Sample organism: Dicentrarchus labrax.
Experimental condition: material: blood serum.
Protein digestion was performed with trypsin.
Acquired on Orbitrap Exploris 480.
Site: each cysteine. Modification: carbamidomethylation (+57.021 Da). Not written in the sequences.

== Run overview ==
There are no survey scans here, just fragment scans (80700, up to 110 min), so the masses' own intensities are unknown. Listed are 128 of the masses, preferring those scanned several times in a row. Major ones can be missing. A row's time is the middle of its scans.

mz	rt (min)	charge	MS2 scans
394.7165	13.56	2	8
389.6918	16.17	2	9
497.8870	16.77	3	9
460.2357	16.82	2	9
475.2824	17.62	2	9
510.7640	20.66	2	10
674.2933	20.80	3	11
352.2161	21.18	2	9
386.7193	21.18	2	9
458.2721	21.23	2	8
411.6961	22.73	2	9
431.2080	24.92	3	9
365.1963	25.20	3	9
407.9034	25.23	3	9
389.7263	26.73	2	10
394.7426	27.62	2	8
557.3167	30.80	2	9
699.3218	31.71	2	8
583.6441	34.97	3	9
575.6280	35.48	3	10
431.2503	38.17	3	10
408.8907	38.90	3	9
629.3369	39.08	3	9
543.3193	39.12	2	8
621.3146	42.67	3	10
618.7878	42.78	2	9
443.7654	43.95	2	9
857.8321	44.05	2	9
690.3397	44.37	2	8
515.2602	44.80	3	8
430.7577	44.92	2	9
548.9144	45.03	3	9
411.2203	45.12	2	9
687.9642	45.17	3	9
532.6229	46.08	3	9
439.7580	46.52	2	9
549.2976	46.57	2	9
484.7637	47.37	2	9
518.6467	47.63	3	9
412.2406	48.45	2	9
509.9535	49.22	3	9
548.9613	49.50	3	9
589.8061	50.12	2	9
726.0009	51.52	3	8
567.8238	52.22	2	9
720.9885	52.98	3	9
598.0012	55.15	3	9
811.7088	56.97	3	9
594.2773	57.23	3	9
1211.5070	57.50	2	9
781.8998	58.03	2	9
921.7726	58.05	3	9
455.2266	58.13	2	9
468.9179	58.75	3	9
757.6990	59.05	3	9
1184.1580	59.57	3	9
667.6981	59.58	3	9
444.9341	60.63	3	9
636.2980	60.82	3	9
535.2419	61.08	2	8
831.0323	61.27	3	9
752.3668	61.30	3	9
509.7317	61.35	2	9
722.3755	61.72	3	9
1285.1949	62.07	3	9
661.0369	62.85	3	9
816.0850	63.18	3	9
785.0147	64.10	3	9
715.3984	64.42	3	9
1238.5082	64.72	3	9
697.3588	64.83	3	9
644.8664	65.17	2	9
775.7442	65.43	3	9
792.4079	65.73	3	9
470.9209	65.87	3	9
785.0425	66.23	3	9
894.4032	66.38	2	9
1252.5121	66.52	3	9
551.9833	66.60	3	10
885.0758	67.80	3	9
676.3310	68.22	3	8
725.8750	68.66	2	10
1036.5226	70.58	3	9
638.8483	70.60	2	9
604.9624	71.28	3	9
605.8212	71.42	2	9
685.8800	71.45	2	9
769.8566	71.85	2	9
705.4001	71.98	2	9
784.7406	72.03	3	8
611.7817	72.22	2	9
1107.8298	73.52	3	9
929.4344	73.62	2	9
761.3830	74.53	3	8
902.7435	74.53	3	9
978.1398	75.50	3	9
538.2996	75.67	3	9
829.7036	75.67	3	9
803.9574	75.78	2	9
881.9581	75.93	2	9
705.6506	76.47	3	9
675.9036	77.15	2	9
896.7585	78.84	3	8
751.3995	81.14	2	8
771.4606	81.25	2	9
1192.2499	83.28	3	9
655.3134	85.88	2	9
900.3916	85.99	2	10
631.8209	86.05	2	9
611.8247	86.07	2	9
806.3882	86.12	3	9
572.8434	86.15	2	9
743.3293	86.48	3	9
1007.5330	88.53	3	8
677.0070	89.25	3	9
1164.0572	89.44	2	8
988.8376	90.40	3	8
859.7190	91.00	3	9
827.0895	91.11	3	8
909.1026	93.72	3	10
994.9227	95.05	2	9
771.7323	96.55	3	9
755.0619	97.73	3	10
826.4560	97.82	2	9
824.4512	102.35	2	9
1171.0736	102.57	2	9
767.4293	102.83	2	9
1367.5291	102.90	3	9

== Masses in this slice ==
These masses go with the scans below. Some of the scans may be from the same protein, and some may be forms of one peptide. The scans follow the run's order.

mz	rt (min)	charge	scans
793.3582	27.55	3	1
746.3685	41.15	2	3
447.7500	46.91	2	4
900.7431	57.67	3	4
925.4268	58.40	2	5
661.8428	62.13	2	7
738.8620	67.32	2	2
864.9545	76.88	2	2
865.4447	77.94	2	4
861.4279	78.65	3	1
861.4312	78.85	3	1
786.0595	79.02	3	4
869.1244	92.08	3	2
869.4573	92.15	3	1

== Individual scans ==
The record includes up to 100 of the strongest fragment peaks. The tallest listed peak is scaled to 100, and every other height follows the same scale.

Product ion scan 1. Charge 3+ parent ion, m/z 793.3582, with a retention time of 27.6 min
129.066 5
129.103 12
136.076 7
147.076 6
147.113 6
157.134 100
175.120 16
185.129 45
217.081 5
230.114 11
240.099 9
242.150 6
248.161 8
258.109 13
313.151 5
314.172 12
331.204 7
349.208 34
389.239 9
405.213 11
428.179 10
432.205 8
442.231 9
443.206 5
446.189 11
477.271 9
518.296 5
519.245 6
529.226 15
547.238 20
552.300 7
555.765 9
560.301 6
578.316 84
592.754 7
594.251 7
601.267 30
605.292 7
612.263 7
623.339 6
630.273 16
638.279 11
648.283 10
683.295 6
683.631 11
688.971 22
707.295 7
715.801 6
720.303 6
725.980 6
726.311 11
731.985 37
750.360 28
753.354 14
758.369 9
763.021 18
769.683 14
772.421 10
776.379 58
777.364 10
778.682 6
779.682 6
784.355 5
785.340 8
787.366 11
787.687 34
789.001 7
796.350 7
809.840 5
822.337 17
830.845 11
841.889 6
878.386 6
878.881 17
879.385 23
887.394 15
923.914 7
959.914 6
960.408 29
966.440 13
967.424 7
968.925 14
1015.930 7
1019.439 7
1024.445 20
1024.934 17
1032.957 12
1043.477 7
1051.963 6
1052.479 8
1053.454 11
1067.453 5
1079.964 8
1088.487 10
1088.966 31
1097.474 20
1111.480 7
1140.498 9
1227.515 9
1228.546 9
What it could be:
1) AIEQYLTENDRCHCRPCR: secure, 99%
From: Complement component C7 (c7a, A0A8C4GTQ5)
Annotation: 136.076 [immonium Y], 157.134 [a2], 175.120 [y1], 185.129 [b2], 314.172 [b3], 405.213 [internal-QYL], 432.205 [y3], 442.231 [b4], 443.206 [y6++], 592.754 [y8-NH3++], 601.267 [y8++], 605.292 [b5], 688.971 [y15+++], 707.295 [y10-NH3++], 715.801 [y10++], 731.985 [y16+++], 769.683 [y17+++], 787.366 [p-H2O+++], 787.687 [p-NH3+++], 822.337 [y12-NH3++], 830.845 [y12++], 878.386 [y13-H2O++], 878.881 [y13-NH3++], 879.385 [y13-NH3++ isotope], 887.394 [y13++], 959.914 [y14-H2O++], 960.408 [y14-NH3++], 968.925 [y14++], 1024.445 [y15-NH3++], 1032.957 [y15++], 1088.966 [y16-NH3++], 1097.474 [y16++]

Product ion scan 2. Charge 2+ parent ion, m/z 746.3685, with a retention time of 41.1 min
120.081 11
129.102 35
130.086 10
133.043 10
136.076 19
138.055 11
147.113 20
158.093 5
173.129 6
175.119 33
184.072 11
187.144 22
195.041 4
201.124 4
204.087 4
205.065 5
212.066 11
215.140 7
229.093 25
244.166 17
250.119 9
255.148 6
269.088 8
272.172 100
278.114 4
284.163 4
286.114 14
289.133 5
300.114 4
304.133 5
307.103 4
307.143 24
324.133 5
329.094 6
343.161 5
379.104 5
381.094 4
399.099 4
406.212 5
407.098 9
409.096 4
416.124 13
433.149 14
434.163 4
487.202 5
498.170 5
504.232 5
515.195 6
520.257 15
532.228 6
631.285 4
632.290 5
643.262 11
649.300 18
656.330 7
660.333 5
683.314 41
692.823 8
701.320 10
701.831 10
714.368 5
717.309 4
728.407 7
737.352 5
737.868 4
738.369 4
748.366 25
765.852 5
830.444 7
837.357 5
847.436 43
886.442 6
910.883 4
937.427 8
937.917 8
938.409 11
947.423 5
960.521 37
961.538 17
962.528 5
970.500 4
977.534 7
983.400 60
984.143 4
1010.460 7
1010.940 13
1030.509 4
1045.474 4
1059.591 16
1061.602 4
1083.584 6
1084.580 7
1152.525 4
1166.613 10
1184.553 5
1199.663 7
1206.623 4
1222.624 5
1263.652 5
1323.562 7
What it could be:
1) NNGM[+15.9949]VIVVENVCK: secure, 99%
From: Complement component C7 (c7a, A0A8C4GTQ5)
Annotation: 129.102 [y1-H2O], 130.086 [y1-NH3], 133.043 [immonium C(cam)], 147.113 [y1], 212.066 [b2-NH3], 229.093 [b2], 269.088 [b3-NH3], 286.114 [b3], 289.133 [y2-H2O], 304.133 [internal-GM[+15.9949]V], 307.143 [y2], 343.161 [internal-VEN], 406.212 [y3], 416.124 [b4-NH3], 433.149 [b4], 515.195 [b5-NH3], 520.257 [y4], 532.228 [b5], 631.285 [y5-H2O], 649.300 [y5], 714.368 [p-CH4SO++], 737.352 [p-H2O++], 737.868 [p-NH3++], 738.369 [p-NH3++ isotope], 748.366 [y6], 847.436 [y7], 960.521 [y8], 1059.591 [y9], 1206.623 [y10], 1263.652 [y11]

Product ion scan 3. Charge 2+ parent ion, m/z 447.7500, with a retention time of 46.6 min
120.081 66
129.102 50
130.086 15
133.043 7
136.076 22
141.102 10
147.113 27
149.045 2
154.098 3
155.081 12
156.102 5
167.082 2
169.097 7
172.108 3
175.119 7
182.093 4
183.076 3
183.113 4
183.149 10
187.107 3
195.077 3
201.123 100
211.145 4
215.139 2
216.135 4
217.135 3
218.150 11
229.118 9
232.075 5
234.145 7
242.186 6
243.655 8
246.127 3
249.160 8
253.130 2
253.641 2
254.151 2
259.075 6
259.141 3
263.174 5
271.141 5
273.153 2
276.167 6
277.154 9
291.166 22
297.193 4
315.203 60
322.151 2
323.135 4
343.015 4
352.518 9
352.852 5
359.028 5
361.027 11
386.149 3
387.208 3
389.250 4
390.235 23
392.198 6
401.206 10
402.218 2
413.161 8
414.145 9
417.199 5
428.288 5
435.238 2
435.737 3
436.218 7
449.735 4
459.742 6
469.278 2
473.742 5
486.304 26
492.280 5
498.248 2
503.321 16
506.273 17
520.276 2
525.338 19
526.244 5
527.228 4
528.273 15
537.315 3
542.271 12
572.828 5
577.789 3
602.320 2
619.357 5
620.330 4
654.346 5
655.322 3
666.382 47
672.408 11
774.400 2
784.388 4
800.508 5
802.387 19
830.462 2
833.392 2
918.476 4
What it could be:
1) DIYLVGSK: secure, 99%
From: Complement component C7 (c7a, A0A8C4GTQ5)
Annotation: 129.102 [y1-H2O], 130.086 [y1-NH3], 136.076 [immonium Y], 147.113 [y1], 187.107 [y4-NH3++], 201.123 [a2], 216.135 [y2-H2O], 229.118 [b2], 234.145 [y2], 273.153 [y3-H2O], 291.166 [y3], 390.235 [y4], 503.321 [y5], 666.382 [y6]

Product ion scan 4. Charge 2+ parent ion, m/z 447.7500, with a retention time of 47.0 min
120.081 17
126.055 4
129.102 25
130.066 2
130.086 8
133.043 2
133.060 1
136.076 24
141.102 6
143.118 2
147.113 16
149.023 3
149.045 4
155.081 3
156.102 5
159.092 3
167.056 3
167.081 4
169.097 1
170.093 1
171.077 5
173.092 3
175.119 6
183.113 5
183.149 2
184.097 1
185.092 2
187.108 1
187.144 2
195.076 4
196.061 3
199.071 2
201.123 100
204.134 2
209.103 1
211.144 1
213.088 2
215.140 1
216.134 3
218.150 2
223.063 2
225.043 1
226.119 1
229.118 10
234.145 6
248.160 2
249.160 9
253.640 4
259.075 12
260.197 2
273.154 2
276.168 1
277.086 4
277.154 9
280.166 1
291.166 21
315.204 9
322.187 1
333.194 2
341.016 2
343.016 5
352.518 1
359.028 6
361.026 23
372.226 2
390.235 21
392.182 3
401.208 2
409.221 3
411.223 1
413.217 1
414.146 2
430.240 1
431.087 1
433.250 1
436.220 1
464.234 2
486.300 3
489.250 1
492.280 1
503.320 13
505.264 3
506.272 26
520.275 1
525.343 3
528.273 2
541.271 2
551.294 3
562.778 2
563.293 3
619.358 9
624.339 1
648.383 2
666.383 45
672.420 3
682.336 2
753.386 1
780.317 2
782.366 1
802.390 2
Same precursor as scan 3 and at about the same time. Shared peaks include that scan's b2, y1, y2, y3, y4, y5 and y6.
What it could be:
1) DIYLVGSK: secure, 99%
From: Complement component C7 (c7a, A0A8C4GTQ5)
Annotation: 129.102 [y1-H2O], 130.086 [y1-NH3], 136.076 [immonium Y], 147.113 [y1], 187.108 [y4-NH3++], 201.123 [a2], 216.134 [y2-H2O], 229.118 [b2], 234.145 [y2], 249.160 [internal-IY-CO], 273.154 [y3-H2O], 277.154 [internal-IY], 291.166 [y3], 372.226 [y4-H2O], 390.235 [y4], 392.182 [b3], 503.320 [y5], 505.264 [b4], 666.383 [y6]

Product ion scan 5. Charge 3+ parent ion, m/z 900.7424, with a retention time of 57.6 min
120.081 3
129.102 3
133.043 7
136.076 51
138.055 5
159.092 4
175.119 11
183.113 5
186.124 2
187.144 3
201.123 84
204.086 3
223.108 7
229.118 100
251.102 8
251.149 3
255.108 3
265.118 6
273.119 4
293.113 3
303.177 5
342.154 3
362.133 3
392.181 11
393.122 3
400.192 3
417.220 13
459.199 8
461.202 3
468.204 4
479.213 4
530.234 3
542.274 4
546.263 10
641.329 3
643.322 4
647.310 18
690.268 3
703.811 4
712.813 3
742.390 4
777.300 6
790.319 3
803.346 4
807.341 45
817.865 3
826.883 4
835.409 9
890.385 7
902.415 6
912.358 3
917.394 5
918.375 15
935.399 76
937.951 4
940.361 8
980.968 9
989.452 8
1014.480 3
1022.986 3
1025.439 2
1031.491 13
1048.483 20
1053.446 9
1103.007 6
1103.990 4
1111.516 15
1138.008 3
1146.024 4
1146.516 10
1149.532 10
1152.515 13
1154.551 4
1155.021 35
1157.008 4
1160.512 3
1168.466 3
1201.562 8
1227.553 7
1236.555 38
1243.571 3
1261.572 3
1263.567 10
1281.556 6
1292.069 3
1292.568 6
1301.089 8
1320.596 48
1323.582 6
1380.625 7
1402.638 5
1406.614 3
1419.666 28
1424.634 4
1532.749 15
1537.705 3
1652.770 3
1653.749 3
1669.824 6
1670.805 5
What it could be:
1) VEYSCTSGFHLVGNTIQCTENQR: secure, 99%
From: Complement component C7 (c7a, A0A8C4GTQ5)
Annotation: 120.081 [immonium F], 133.043 [immonium C(cam)], 136.076 [immonium Y], 175.119 [y1], 201.123 [a2], 223.108 [internal-YS-CO], 229.118 [b2], 251.102 [internal-YS], 251.149 [internal-HL], 255.108 [internal-GNT-H2O], 265.118 [y4-NH3++], 273.119 [internal-GNT], 293.113 [internal-EY], 303.177 [y2], 342.154 [internal-GFH], 392.181 [b3], 400.192 [y3-NH3], 417.220 [y3], 459.199 [y7-H2O++], 461.202 [b4-H2O], 468.204 [y7++], 479.213 [b4], 546.263 [y4], 647.310 [y5], 790.319 [y6-NH3], 807.341 [y6], 817.865 [b15-H2O++], 835.409 [y14++], 917.394 [y7-H2O], 918.375 [y7-NH3], 935.399 [y7], 980.968 [y17++], 1022.986 [y18-NH3++], 1031.491 [y18++], 1048.483 [y8], 1111.516 [y19++], 1146.024 [y20-H2O++], 1146.516 [y20-NH3++], 1149.532 [y9], 1155.021 [y20++], 1168.466 [b10], 1227.553 [y21-H2O++], 1236.555 [y21++], 1263.567 [y10], 1281.556 [b11], 1292.069 [y22-H2O++], 1292.568 [y22-NH3++], 1320.596 [y11], 1380.625 [b12], 1402.638 [y12-NH3], 1419.666 [y12], 1532.749 [y13]

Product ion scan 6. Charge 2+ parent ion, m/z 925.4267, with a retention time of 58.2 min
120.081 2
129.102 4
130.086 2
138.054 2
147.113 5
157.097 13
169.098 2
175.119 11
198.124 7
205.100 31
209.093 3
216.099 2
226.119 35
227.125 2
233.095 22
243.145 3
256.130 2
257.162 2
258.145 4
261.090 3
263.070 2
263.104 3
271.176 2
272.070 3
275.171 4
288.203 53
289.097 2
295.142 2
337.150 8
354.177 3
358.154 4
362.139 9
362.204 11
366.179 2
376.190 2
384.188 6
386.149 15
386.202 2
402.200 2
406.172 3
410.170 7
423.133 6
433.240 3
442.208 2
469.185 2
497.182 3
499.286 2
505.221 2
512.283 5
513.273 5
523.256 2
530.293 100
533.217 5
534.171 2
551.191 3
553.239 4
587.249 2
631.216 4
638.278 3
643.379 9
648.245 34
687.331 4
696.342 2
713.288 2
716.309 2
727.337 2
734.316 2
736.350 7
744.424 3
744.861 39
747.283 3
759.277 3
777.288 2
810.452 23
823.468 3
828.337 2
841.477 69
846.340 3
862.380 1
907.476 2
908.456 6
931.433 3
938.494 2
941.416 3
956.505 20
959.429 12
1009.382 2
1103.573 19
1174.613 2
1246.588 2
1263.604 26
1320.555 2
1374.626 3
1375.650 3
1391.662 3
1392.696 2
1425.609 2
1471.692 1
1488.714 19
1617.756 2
What it could be:
1) TMEPQCFDPTLPASQK: secure, 99%
From: Complement component C7 (c7a, A0A8C4GTQ5)
Annotation: 120.081 [immonium F], 129.102 [y1-H2O], 130.086 [y1-NH3], 147.113 [y1], 169.098 [internal-PA], 198.124 [internal-PQ-CO], 205.100 [a2], 216.099 [internal-SQ], 226.119 [internal-PQ], 233.095 [b2], 256.130 [internal-PAS], 257.162 [y2-H2O], 258.145 [y2-NH3], 261.090 [internal-ME], 263.104 [internal-FD], 275.171 [y2], 289.097 [internal-QC], 362.139 [b3], 362.204 [y3], 384.188 [internal-PASQ], 386.149 [internal-PQC], 423.133 [internal-CFD], 433.240 [y4], 512.283 [y5-H2O], 530.293 [y5], 533.217 [internal-PQCF], 551.191 [internal-QCFD], 587.249 [b5], 643.379 [y6], 648.245 [internal-PQCFD], 687.331 [y12-H2O++], 696.342 [y12++], 736.350 [y13-NH3++], 744.424 [y7], 744.861 [y13++], 747.283 [b6], 823.468 [y8-H2O], 841.477 [y8], 938.494 [y9-H2O], 956.505 [y9], 1009.382 [b8], 1103.573 [y10], 1246.588 [y11-NH3], 1263.604 [y11], 1320.555 [b11], 1374.626 [y12-NH3], 1391.662 [y12], 1471.692 [y13-NH3], 1488.714 [y13], 1617.756 [y14]

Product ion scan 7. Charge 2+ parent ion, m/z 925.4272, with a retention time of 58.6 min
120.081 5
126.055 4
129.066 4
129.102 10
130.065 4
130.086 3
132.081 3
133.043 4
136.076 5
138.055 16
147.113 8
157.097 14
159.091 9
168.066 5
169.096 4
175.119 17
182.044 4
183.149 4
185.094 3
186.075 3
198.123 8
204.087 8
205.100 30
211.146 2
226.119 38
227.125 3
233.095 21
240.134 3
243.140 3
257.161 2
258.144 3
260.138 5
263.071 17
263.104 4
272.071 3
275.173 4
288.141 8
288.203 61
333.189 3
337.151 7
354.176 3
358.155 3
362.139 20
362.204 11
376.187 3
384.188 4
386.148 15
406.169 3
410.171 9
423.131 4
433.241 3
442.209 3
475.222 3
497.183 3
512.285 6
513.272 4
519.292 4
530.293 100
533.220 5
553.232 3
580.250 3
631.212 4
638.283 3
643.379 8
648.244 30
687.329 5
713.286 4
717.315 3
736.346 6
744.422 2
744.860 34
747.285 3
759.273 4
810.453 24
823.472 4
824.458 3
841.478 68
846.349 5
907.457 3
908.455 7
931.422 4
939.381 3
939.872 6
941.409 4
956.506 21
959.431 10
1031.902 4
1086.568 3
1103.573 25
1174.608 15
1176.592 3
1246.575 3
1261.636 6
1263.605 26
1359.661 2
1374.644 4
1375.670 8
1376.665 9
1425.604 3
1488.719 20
Same precursor as scan 6 and at about the same time. Shared peaks include scan 6's y6, y7, y8, y9, y10, y11, y13 and y13++.
What it could be:
1) TMEPQCFDPTLPASQK: secure, 99%
From: Complement component C7 (c7a, A0A8C4GTQ5)
Annotation: 120.081 [immonium F], 129.102 [y1-H2O], 130.086 [y1-NH3], 133.043 [immonium C(cam)], 147.113 [y1], 169.096 [internal-PA], 183.149 [internal-LP-CO], 198.123 [internal-PQ-CO], 205.100 [a2], 211.146 [internal-LP], 226.119 [internal-PQ], 227.125 [internal-PQ isotope], 233.095 [b2], 257.161 [y2-H2O], 258.144 [y2-NH3], 263.104 [internal-FD], 275.173 [y2], 362.139 [b3], 362.204 [y3], 384.188 [internal-PASQ], 386.148 [internal-PQC], 423.131 [internal-CFD], 433.241 [y4], 512.285 [y5-H2O], 513.272 [y5-NH3], 530.293 [y5], 533.220 [internal-PQCF], 643.379 [y6], 648.244 [internal-PQCFD], 687.329 [y12-H2O++], 736.346 [y13-NH3++], 744.422 [y7], 744.860 [y13++], 747.285 [b6], 823.472 [y8-H2O], 824.458 [y8-NH3], 841.478 [y8], 956.506 [y9], 1103.573 [y10], 1246.575 [y11-NH3], 1263.605 [y11], 1374.644 [y12-NH3], 1488.719 [y13]

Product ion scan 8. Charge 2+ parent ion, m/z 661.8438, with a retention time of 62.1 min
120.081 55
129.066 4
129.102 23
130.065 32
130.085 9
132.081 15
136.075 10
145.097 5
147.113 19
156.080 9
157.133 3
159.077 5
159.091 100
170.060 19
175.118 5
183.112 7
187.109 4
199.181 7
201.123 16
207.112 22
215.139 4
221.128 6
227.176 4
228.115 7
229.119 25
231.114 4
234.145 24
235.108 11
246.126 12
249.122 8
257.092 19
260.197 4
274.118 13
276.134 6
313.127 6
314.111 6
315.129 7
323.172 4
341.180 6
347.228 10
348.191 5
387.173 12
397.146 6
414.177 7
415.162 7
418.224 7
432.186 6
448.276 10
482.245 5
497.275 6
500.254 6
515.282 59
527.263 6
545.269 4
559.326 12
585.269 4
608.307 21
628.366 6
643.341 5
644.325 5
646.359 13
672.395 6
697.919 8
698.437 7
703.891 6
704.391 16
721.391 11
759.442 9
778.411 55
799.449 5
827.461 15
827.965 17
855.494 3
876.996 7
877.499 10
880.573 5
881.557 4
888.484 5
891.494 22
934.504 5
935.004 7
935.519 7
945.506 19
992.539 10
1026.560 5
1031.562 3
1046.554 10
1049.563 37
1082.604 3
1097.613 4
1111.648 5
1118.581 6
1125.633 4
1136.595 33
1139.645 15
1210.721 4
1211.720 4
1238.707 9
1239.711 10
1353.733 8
What it could be:
1) WSGTLGLCTISK: secure, 99%
From: Complement component C7 (c7a, A0A8C4GTQ5)
Annotation: 129.102 [y1-H2O], 130.085 [y1-NH3], 147.113 [y1], 159.091 [immonium W], 234.145 [y2], 246.126 [a2], 274.118 [b2], 313.127 [b3-H2O], 347.228 [y3], 414.177 [b4-H2O], 432.186 [b4], 448.276 [y4], 527.263 [b5-H2O], 545.269 [b5], 608.307 [y5], 721.391 [y6], 778.411 [y7], 891.494 [y8], 992.539 [y9], 1031.562 [y10-H2O], 1049.563 [y10], 1118.581 [y11-H2O], 1136.595 [y11]

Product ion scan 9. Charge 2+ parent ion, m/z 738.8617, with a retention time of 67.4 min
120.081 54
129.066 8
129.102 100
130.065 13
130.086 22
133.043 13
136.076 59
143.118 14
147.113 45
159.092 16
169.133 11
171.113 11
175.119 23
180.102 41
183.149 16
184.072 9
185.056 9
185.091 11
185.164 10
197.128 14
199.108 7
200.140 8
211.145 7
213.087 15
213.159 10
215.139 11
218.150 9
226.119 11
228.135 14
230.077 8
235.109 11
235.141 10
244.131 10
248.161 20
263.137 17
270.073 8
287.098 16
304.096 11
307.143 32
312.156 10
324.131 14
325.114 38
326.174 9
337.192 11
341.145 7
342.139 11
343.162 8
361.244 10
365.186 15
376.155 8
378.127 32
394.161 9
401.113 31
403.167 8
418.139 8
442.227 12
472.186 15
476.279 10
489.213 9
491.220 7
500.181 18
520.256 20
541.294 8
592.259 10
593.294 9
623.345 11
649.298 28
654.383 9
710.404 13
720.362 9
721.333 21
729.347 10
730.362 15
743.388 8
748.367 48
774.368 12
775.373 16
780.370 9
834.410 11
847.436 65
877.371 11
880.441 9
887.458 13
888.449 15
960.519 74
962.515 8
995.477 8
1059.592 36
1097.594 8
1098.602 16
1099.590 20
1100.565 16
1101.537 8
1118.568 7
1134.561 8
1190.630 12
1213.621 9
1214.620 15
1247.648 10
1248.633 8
Relative to scan 2, the neutral mass is about 15.01 Da lighter. The peaks in common include that scan's y1, y2, y4, y5, y6, y7, y8 and y9. Shifted by that mass: scan 2's b4 to 418.139.
What it could be:
1) NN[+0.9840]GMVIVVENVCK: secure, 98%
From: Complement component C7 (c7a, A0A8C4GTQ5)
Annotation: 129.102 [y1-H2O], 130.086 [y1-NH3], 133.043 [immonium C(cam)], 147.113 [y1], 230.077 [b2], 270.073 [b3-NH3], 287.098 [b3], 304.096 [internal-N[+0.9840]GM], 307.143 [y2], 343.162 [internal-VEN], 401.113 [b4-NH3], 403.167 [internal-N[+0.9840]GMV], 418.139 [b4], 442.227 [internal-VVEN], 500.181 [b5-NH3], 520.256 [y4], 649.298 [y5], 748.367 [y6], 847.436 [y7], 960.519 [y8], 1059.592 [y9], 1190.630 [y10], 1247.648 [y11]

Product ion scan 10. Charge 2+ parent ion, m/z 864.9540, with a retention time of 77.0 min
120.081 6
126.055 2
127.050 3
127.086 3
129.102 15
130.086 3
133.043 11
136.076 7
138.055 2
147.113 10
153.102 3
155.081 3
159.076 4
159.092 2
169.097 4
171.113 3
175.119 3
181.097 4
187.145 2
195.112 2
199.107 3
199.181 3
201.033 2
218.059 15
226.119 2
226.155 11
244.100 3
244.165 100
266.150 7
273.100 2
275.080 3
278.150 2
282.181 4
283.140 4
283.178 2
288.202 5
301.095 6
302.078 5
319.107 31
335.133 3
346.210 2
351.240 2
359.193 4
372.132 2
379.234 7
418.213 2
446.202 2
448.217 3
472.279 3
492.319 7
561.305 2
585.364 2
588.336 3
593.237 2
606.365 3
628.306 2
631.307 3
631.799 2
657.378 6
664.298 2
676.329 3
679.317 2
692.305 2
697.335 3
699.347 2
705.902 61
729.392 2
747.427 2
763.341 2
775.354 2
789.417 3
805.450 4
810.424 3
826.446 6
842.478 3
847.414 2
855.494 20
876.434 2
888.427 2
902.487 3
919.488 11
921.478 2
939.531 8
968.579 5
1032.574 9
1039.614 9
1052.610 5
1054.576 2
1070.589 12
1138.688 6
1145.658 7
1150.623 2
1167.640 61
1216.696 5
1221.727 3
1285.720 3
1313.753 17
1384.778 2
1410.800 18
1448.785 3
What it could be:
1) CGTPPALINGYILDPK: secure, 99%
From: Complement component C7 (c7a, A0A8C4GTQ5)
Annotation: 129.102 [y1-H2O], 130.086 [y1-NH3], 133.043 [a1], 136.076 [immonium Y], 147.113 [y1], 159.076 [internal-GT], 169.097 [internal-PA], 171.113 [internal-TP-CO], 181.097 [internal-TP-H2O], 195.112 [internal-PP], 199.107 [internal-TP], 218.059 [b2], 226.155 [y2-H2O], 244.165 [y2], 266.150 [internal-PPA], 282.181 [internal-PAL], 301.095 [b3-H2O], 319.107 [b3], 335.133 [internal-NGY], 359.193 [y3], 379.234 [internal-PPAL], 448.217 [internal-INGY], 472.279 [y4], 492.319 [internal-PPALI], 585.364 [y5], 606.365 [internal-PPALIN], 657.378 [y12++], 679.317 [b7-H2O], 697.335 [b7], 705.902 [y13++], 747.427 [y14-H2O++], 805.450 [y7], 810.424 [b8], 919.488 [y8], 1032.574 [y9], 1145.658 [y10], 1216.696 [y11], 1313.753 [y12], 1410.800 [y13]

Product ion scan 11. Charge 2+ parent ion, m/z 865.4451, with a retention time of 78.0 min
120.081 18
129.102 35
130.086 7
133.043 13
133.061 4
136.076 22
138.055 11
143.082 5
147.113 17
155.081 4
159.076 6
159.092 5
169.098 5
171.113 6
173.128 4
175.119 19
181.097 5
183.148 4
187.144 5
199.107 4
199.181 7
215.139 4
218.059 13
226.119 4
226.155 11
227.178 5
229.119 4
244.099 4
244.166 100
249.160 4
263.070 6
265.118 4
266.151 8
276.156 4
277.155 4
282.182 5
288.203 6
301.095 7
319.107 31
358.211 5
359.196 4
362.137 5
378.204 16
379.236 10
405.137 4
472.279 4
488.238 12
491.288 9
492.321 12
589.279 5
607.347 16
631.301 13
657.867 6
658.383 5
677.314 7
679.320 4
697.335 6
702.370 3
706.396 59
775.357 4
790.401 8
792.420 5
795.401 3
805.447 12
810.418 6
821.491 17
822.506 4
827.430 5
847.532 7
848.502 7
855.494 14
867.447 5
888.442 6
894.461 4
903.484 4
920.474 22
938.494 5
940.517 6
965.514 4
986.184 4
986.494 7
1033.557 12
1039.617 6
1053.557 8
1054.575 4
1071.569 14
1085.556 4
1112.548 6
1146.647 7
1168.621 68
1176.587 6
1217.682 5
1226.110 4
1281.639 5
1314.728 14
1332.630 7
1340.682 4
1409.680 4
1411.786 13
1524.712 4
Against scan 10, this peptide measures about 0.98 Da heavier. The peaks in common include that scan's b3, b7, b8, y1, y2, y3, y4 and y7. Moved by the same mass: scan 10's y8 to 920.474, y9 to 1033.557, y10 to 1146.647, y11 to 1217.682, y12 to 1314.728.
What it could be:
1) CGTPPALIN[+0.9840]GYILDPK: secure, 99%
From: Complement component C7 (c7a, A0A8C4GTQ5)
Annotation: 129.102 [y1-H2O], 130.086 [y1-NH3], 133.043 [a1], 136.076 [immonium Y], 147.113 [y1], 218.059 [b2], 226.155 [y2-H2O], 244.166 [y2], 266.151 [internal-PPA], 282.182 [internal-PAL], 301.095 [b3-H2O], 319.107 [b3], 359.196 [y3], 379.236 [internal-PPAL], 472.279 [y4], 492.321 [internal-PPALI], 607.347 [internal-PPALIN[+0.9840]], 657.867 [y12++], 679.320 [b7-H2O], 697.335 [b7], 706.396 [y13++], 805.447 [y7], 810.418 [b8], 920.474 [y8], 1033.557 [y9], 1146.647 [y10], 1217.682 [y11], 1314.728 [y12], 1411.786 [y13]

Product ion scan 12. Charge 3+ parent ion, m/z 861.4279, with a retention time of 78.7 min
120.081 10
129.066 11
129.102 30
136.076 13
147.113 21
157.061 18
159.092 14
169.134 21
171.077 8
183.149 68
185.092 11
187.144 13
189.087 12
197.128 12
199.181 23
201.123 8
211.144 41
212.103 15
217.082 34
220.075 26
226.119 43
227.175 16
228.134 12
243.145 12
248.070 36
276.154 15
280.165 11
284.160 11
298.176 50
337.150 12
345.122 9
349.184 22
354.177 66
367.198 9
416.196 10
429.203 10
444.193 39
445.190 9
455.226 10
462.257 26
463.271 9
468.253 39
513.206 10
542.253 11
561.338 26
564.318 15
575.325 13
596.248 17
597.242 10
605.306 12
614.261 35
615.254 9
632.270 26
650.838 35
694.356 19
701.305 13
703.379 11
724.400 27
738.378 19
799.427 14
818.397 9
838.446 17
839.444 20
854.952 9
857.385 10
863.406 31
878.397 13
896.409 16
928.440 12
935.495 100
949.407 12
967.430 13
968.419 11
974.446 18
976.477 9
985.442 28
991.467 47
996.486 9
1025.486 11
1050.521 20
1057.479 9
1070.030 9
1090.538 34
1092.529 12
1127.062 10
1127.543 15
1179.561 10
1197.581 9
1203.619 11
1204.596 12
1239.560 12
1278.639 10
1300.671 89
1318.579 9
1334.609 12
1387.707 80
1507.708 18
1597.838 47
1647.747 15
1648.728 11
What it could be:
1) CSPVSTPQQPISPLVQCQLWEK: secure, 99%
From: Complement component C7 (c7a, A0A8C4GTQ5)
Annotation: 129.102 [y1-H2O], 147.113 [y1], 159.092 [immonium W], 220.075 [a2], 248.070 [b2], 276.154 [y2], 280.165 [internal-PIS-H2O], 284.160 [internal-SPV], 298.176 [internal-PIS], 345.122 [b3], 354.177 [internal-PQQ], 416.196 [a4], 444.193 [b4], 455.226 [internal-TPQQ], 513.206 [b5-H2O], 564.318 [internal-PQQPI], 575.325 [y4], 614.261 [b6-H2O], 632.270 [b6], 650.838 [y10++], 694.356 [y11++], 703.379 [y5], 799.427 [y13++], 854.952 [y14-NH3++], 857.385 [b8], 863.406 [y6], 967.430 [b9-H2O], 968.419 [b9-NH3], 974.446 [y7-NH3], 985.442 [b9], 991.467 [y7], 1090.538 [y8], 1203.619 [y9], 1300.671 [y10], 1387.707 [y11], 1597.838 [y13]
Further peaks fit a co-eluting peptide: TDLNFENLKGGDDLDPNYVLSSR/3 at m/z 861.42, with 217.082 [b2], 349.184 [y3], 561.338 [y5], 724.400 [y6], 838.446 [y7], 935.495 [y8], 1050.521 [y9], 1278.639 [y11], 1507.708 [y14], 1647.747 [b15]

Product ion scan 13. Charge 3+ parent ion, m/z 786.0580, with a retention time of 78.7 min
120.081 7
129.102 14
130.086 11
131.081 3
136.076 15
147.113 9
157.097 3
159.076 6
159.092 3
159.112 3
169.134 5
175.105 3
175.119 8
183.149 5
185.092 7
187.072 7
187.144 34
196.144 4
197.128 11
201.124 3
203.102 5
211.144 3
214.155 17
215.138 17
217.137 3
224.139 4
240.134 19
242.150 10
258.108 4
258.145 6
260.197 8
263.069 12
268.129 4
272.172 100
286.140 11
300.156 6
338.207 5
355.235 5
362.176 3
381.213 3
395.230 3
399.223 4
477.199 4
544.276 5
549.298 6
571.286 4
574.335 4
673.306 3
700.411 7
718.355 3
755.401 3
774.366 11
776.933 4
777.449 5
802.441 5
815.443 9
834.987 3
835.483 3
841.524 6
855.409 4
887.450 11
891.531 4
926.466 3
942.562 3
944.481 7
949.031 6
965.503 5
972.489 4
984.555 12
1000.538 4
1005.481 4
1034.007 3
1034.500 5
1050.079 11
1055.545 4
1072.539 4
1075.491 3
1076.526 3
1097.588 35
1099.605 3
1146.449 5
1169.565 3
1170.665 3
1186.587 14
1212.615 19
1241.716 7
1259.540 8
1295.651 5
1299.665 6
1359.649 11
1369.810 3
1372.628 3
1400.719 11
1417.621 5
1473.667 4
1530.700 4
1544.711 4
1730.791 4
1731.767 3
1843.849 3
What it could be:
1) QLLGEATIICDSSLHFSPDPR: secure, 99%
From: Complement component C7 (c7a, A0A8C4GTQ5)
Annotation: 120.081 [immonium F], 175.119 [y1], 214.155 [a2], 224.139 [b2-H2O], 242.150 [b2], 258.108 [internal-GEA], 272.172 [y2], 300.156 [internal-LGE], 338.207 [b3-NH3], 355.235 [b3], 395.230 [b4-NH3], 571.286 [y5], 718.355 [y6], 855.409 [y7], 1034.007 [b19-H2O++], 1034.500 [b19-NH3++], 1417.621 [y12], 1530.700 [y13]
Further peaks fit a co-eluting peptide: ASVMADIDALKADITPKQVELK/3 at m/z 786.10, with 147.113 [y1], 159.076 [b2], 258.145 [b3], 260.197 [y2], 942.562 [y8], 1241.716 [y11], 1369.810 [y12]

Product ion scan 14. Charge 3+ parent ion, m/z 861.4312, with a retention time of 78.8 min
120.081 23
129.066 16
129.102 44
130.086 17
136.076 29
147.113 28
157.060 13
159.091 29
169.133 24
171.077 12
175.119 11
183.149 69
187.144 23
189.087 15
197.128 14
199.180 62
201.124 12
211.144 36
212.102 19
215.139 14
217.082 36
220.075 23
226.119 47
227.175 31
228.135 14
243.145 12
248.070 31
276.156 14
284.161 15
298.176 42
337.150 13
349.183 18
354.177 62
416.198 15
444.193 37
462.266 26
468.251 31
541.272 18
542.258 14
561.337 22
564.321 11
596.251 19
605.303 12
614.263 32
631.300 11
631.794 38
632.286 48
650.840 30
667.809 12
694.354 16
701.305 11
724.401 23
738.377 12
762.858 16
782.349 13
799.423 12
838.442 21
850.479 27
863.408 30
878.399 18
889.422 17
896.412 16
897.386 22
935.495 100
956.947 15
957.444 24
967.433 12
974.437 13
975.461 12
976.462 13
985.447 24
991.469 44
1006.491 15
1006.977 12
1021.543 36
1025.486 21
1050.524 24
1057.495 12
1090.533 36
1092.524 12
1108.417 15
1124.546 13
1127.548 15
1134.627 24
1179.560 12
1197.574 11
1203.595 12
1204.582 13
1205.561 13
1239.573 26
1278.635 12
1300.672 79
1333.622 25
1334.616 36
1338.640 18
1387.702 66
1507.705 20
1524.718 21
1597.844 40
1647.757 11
The same precursor as scan 12 and at about the same time. Recurring here: that scan's y7, y8, y10, y10++, y11, y11++, y13 and y13++.
What it could be:
1) CSPVSTPQQPISPLVQCQLWEK: secure, 99%
From: Complement component C7 (c7a, A0A8C4GTQ5)
Annotation: 129.102 [y1-H2O], 130.086 [y1-NH3], 147.113 [y1], 159.091 [immonium W], 220.075 [a2], 248.070 [b2], 276.156 [y2], 284.161 [internal-SPV], 298.176 [internal-PIS], 354.177 [internal-PQQ], 416.198 [a4], 444.193 [b4], 614.263 [b6-H2O], 650.840 [y10++], 694.354 [y11++], 799.423 [y13++], 863.408 [y6], 957.444 [a9], 967.433 [b9-H2O], 974.437 [y7-NH3], 985.447 [b9], 991.469 [y7], 1090.533 [y8], 1300.672 [y10], 1387.702 [y11], 1597.844 [y13]
Further peaks fit a co-eluting peptide: TDLNFENLKGGDDLDPNYVLSSR/3 at m/z 861.42, with 175.119 [y1], 217.082 [b2], 349.183 [y3], 462.266 [y4], 561.337 [y5], 724.401 [y6], 838.442 [y7], 935.495 [y8], 1050.524 [y9], 1278.635 [y11], 1507.705 [y14], 1647.757 [b15]

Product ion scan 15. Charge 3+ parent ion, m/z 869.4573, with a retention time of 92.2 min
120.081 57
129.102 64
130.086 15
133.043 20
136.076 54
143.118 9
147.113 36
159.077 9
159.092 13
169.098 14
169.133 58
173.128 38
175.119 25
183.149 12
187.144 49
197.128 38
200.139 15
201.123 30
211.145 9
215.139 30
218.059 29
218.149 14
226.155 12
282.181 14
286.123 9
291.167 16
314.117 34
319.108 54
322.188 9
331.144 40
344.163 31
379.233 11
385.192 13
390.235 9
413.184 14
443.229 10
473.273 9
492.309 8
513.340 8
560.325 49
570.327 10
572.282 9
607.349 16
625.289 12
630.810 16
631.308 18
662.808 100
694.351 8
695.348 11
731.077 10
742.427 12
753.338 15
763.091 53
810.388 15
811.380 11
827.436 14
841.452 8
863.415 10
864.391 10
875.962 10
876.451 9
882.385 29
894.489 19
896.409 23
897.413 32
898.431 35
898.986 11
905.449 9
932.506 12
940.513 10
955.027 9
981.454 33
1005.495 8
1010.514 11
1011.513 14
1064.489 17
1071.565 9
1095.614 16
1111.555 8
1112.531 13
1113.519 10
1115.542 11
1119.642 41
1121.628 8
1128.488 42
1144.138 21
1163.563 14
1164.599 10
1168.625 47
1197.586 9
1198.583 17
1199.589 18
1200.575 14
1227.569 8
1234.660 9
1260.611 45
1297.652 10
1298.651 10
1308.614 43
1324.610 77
What it could be:
1) CGTPPALIN[+0.9840]GYILDPKDIYLVGSK picked at isotope +1: probable, 85%
From: Complement component C7 (c7a, A0A8C4GTQ5)
Annotation: 129.102 [y1-H2O], 130.086 [y1-NH3], 133.043 [a1], 136.076 [immonium Y], 147.113 [y1], 218.059 [b2], 282.181 [internal-PAL], 291.167 [y3], 319.108 [b3], 379.233 [internal-PPAL], 390.235 [y4], 560.325 [y10++], 607.349 [internal-PPALIN[+0.9840]], 763.091 [y21+++], 894.489 [y8], 905.449 [b17-NH3++], 955.027 [y17++], 1095.614 [y20++], 1119.642 [y10], 1144.138 [y21++], 1234.660 [y11]

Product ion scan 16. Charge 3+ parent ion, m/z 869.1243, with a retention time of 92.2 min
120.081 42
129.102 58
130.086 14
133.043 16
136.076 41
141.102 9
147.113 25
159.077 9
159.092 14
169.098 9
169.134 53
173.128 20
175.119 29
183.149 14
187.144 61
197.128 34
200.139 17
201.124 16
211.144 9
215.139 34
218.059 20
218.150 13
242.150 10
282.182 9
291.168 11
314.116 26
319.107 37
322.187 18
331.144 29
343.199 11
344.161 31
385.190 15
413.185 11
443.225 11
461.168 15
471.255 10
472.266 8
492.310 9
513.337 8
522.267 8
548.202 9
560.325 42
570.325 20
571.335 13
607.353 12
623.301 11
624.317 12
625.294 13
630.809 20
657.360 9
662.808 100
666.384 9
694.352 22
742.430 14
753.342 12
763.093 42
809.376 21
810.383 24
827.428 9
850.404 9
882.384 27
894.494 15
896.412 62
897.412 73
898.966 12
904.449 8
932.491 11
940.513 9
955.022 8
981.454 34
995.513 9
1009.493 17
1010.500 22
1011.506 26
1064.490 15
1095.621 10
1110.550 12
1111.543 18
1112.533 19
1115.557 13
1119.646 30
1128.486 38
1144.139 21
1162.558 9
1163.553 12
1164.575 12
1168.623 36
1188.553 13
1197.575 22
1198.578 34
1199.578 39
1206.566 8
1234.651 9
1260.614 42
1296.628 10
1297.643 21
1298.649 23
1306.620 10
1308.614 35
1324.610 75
Compared with scan 11, this peptide measures about 875.48 Da heavier. Recurring here: scan 11's b2, b3 and y1. Shifted by that mass, divided by the ion's charge: scan 11's y2 to 1119.646 (y10 here), y12++ to 1095.621 (y20++ here), y13++ to 1144.139 (y21++ here).
What it could be:
1) CGTPPALIN[+0.9840]GYILDPKDIYLVGSK: favoured, 80%
From: Complement component C7 (c7a, A0A8C4GTQ5), if the peptide is right
Annotation: 129.102 [y1-H2O], 130.086 [y1-NH3], 133.043 [a1], 136.076 [immonium Y], 147.113 [y1], 218.059 [b2], 291.168 [y3], 319.107 [b3], 560.325 [y10++], 666.384 [y6], 763.093 [y21+++], 894.494 [y8], 955.022 [y17++], 1095.621 [y20++], 1119.646 [y10], 1144.139 [y21++]

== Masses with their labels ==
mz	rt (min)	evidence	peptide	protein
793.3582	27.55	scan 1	AIEQYLTENDRCHCRPCR	c7a
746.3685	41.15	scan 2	NNGM[+15.9949]VIVVENVCK	c7a
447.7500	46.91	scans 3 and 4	DIYLVGSK	c7a
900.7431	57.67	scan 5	VEYSCTSGFHLVGNTIQCTENQR	c7a
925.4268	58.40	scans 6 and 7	TMEPQCFDPTLPASQK	c7a
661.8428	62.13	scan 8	WSGTLGLCTISK	c7a
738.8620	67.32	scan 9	NN[+0.9840]GMVIVVENVCK	c7a
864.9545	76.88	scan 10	CGTPPALINGYILDPK	c7a
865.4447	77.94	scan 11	CGTPPALIN[+0.9840]GYILDPK	c7a
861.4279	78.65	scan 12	CSPVSTPQQPISPLVQCQLWEK	c7a
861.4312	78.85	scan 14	CSPVSTPQQPISPLVQCQLWEK	c7a
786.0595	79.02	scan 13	QLLGEATIICDSSLHFSPDPR	c7a
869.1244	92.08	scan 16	CGTPPALIN[+0.9840]GYILDPKDIYLVGSK (uncertain)	c7a, if the peptide is right
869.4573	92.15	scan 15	CGTPPALIN[+0.9840]GYILDPKDIYLVGSK picked at isotope +1	c7a

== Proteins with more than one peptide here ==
- Scans 1, 2, 3, 4, 5, 6, 7, 8, 9, 10, 11, 12, 13, 14 and 15: 10 peptides of Complement component C7 (c7a, A0A8C4GTQ5). These scans cover residues 440-470, 551-625, 659-679 and 683-704 of its 841 residues. Scan 16 may belong here too.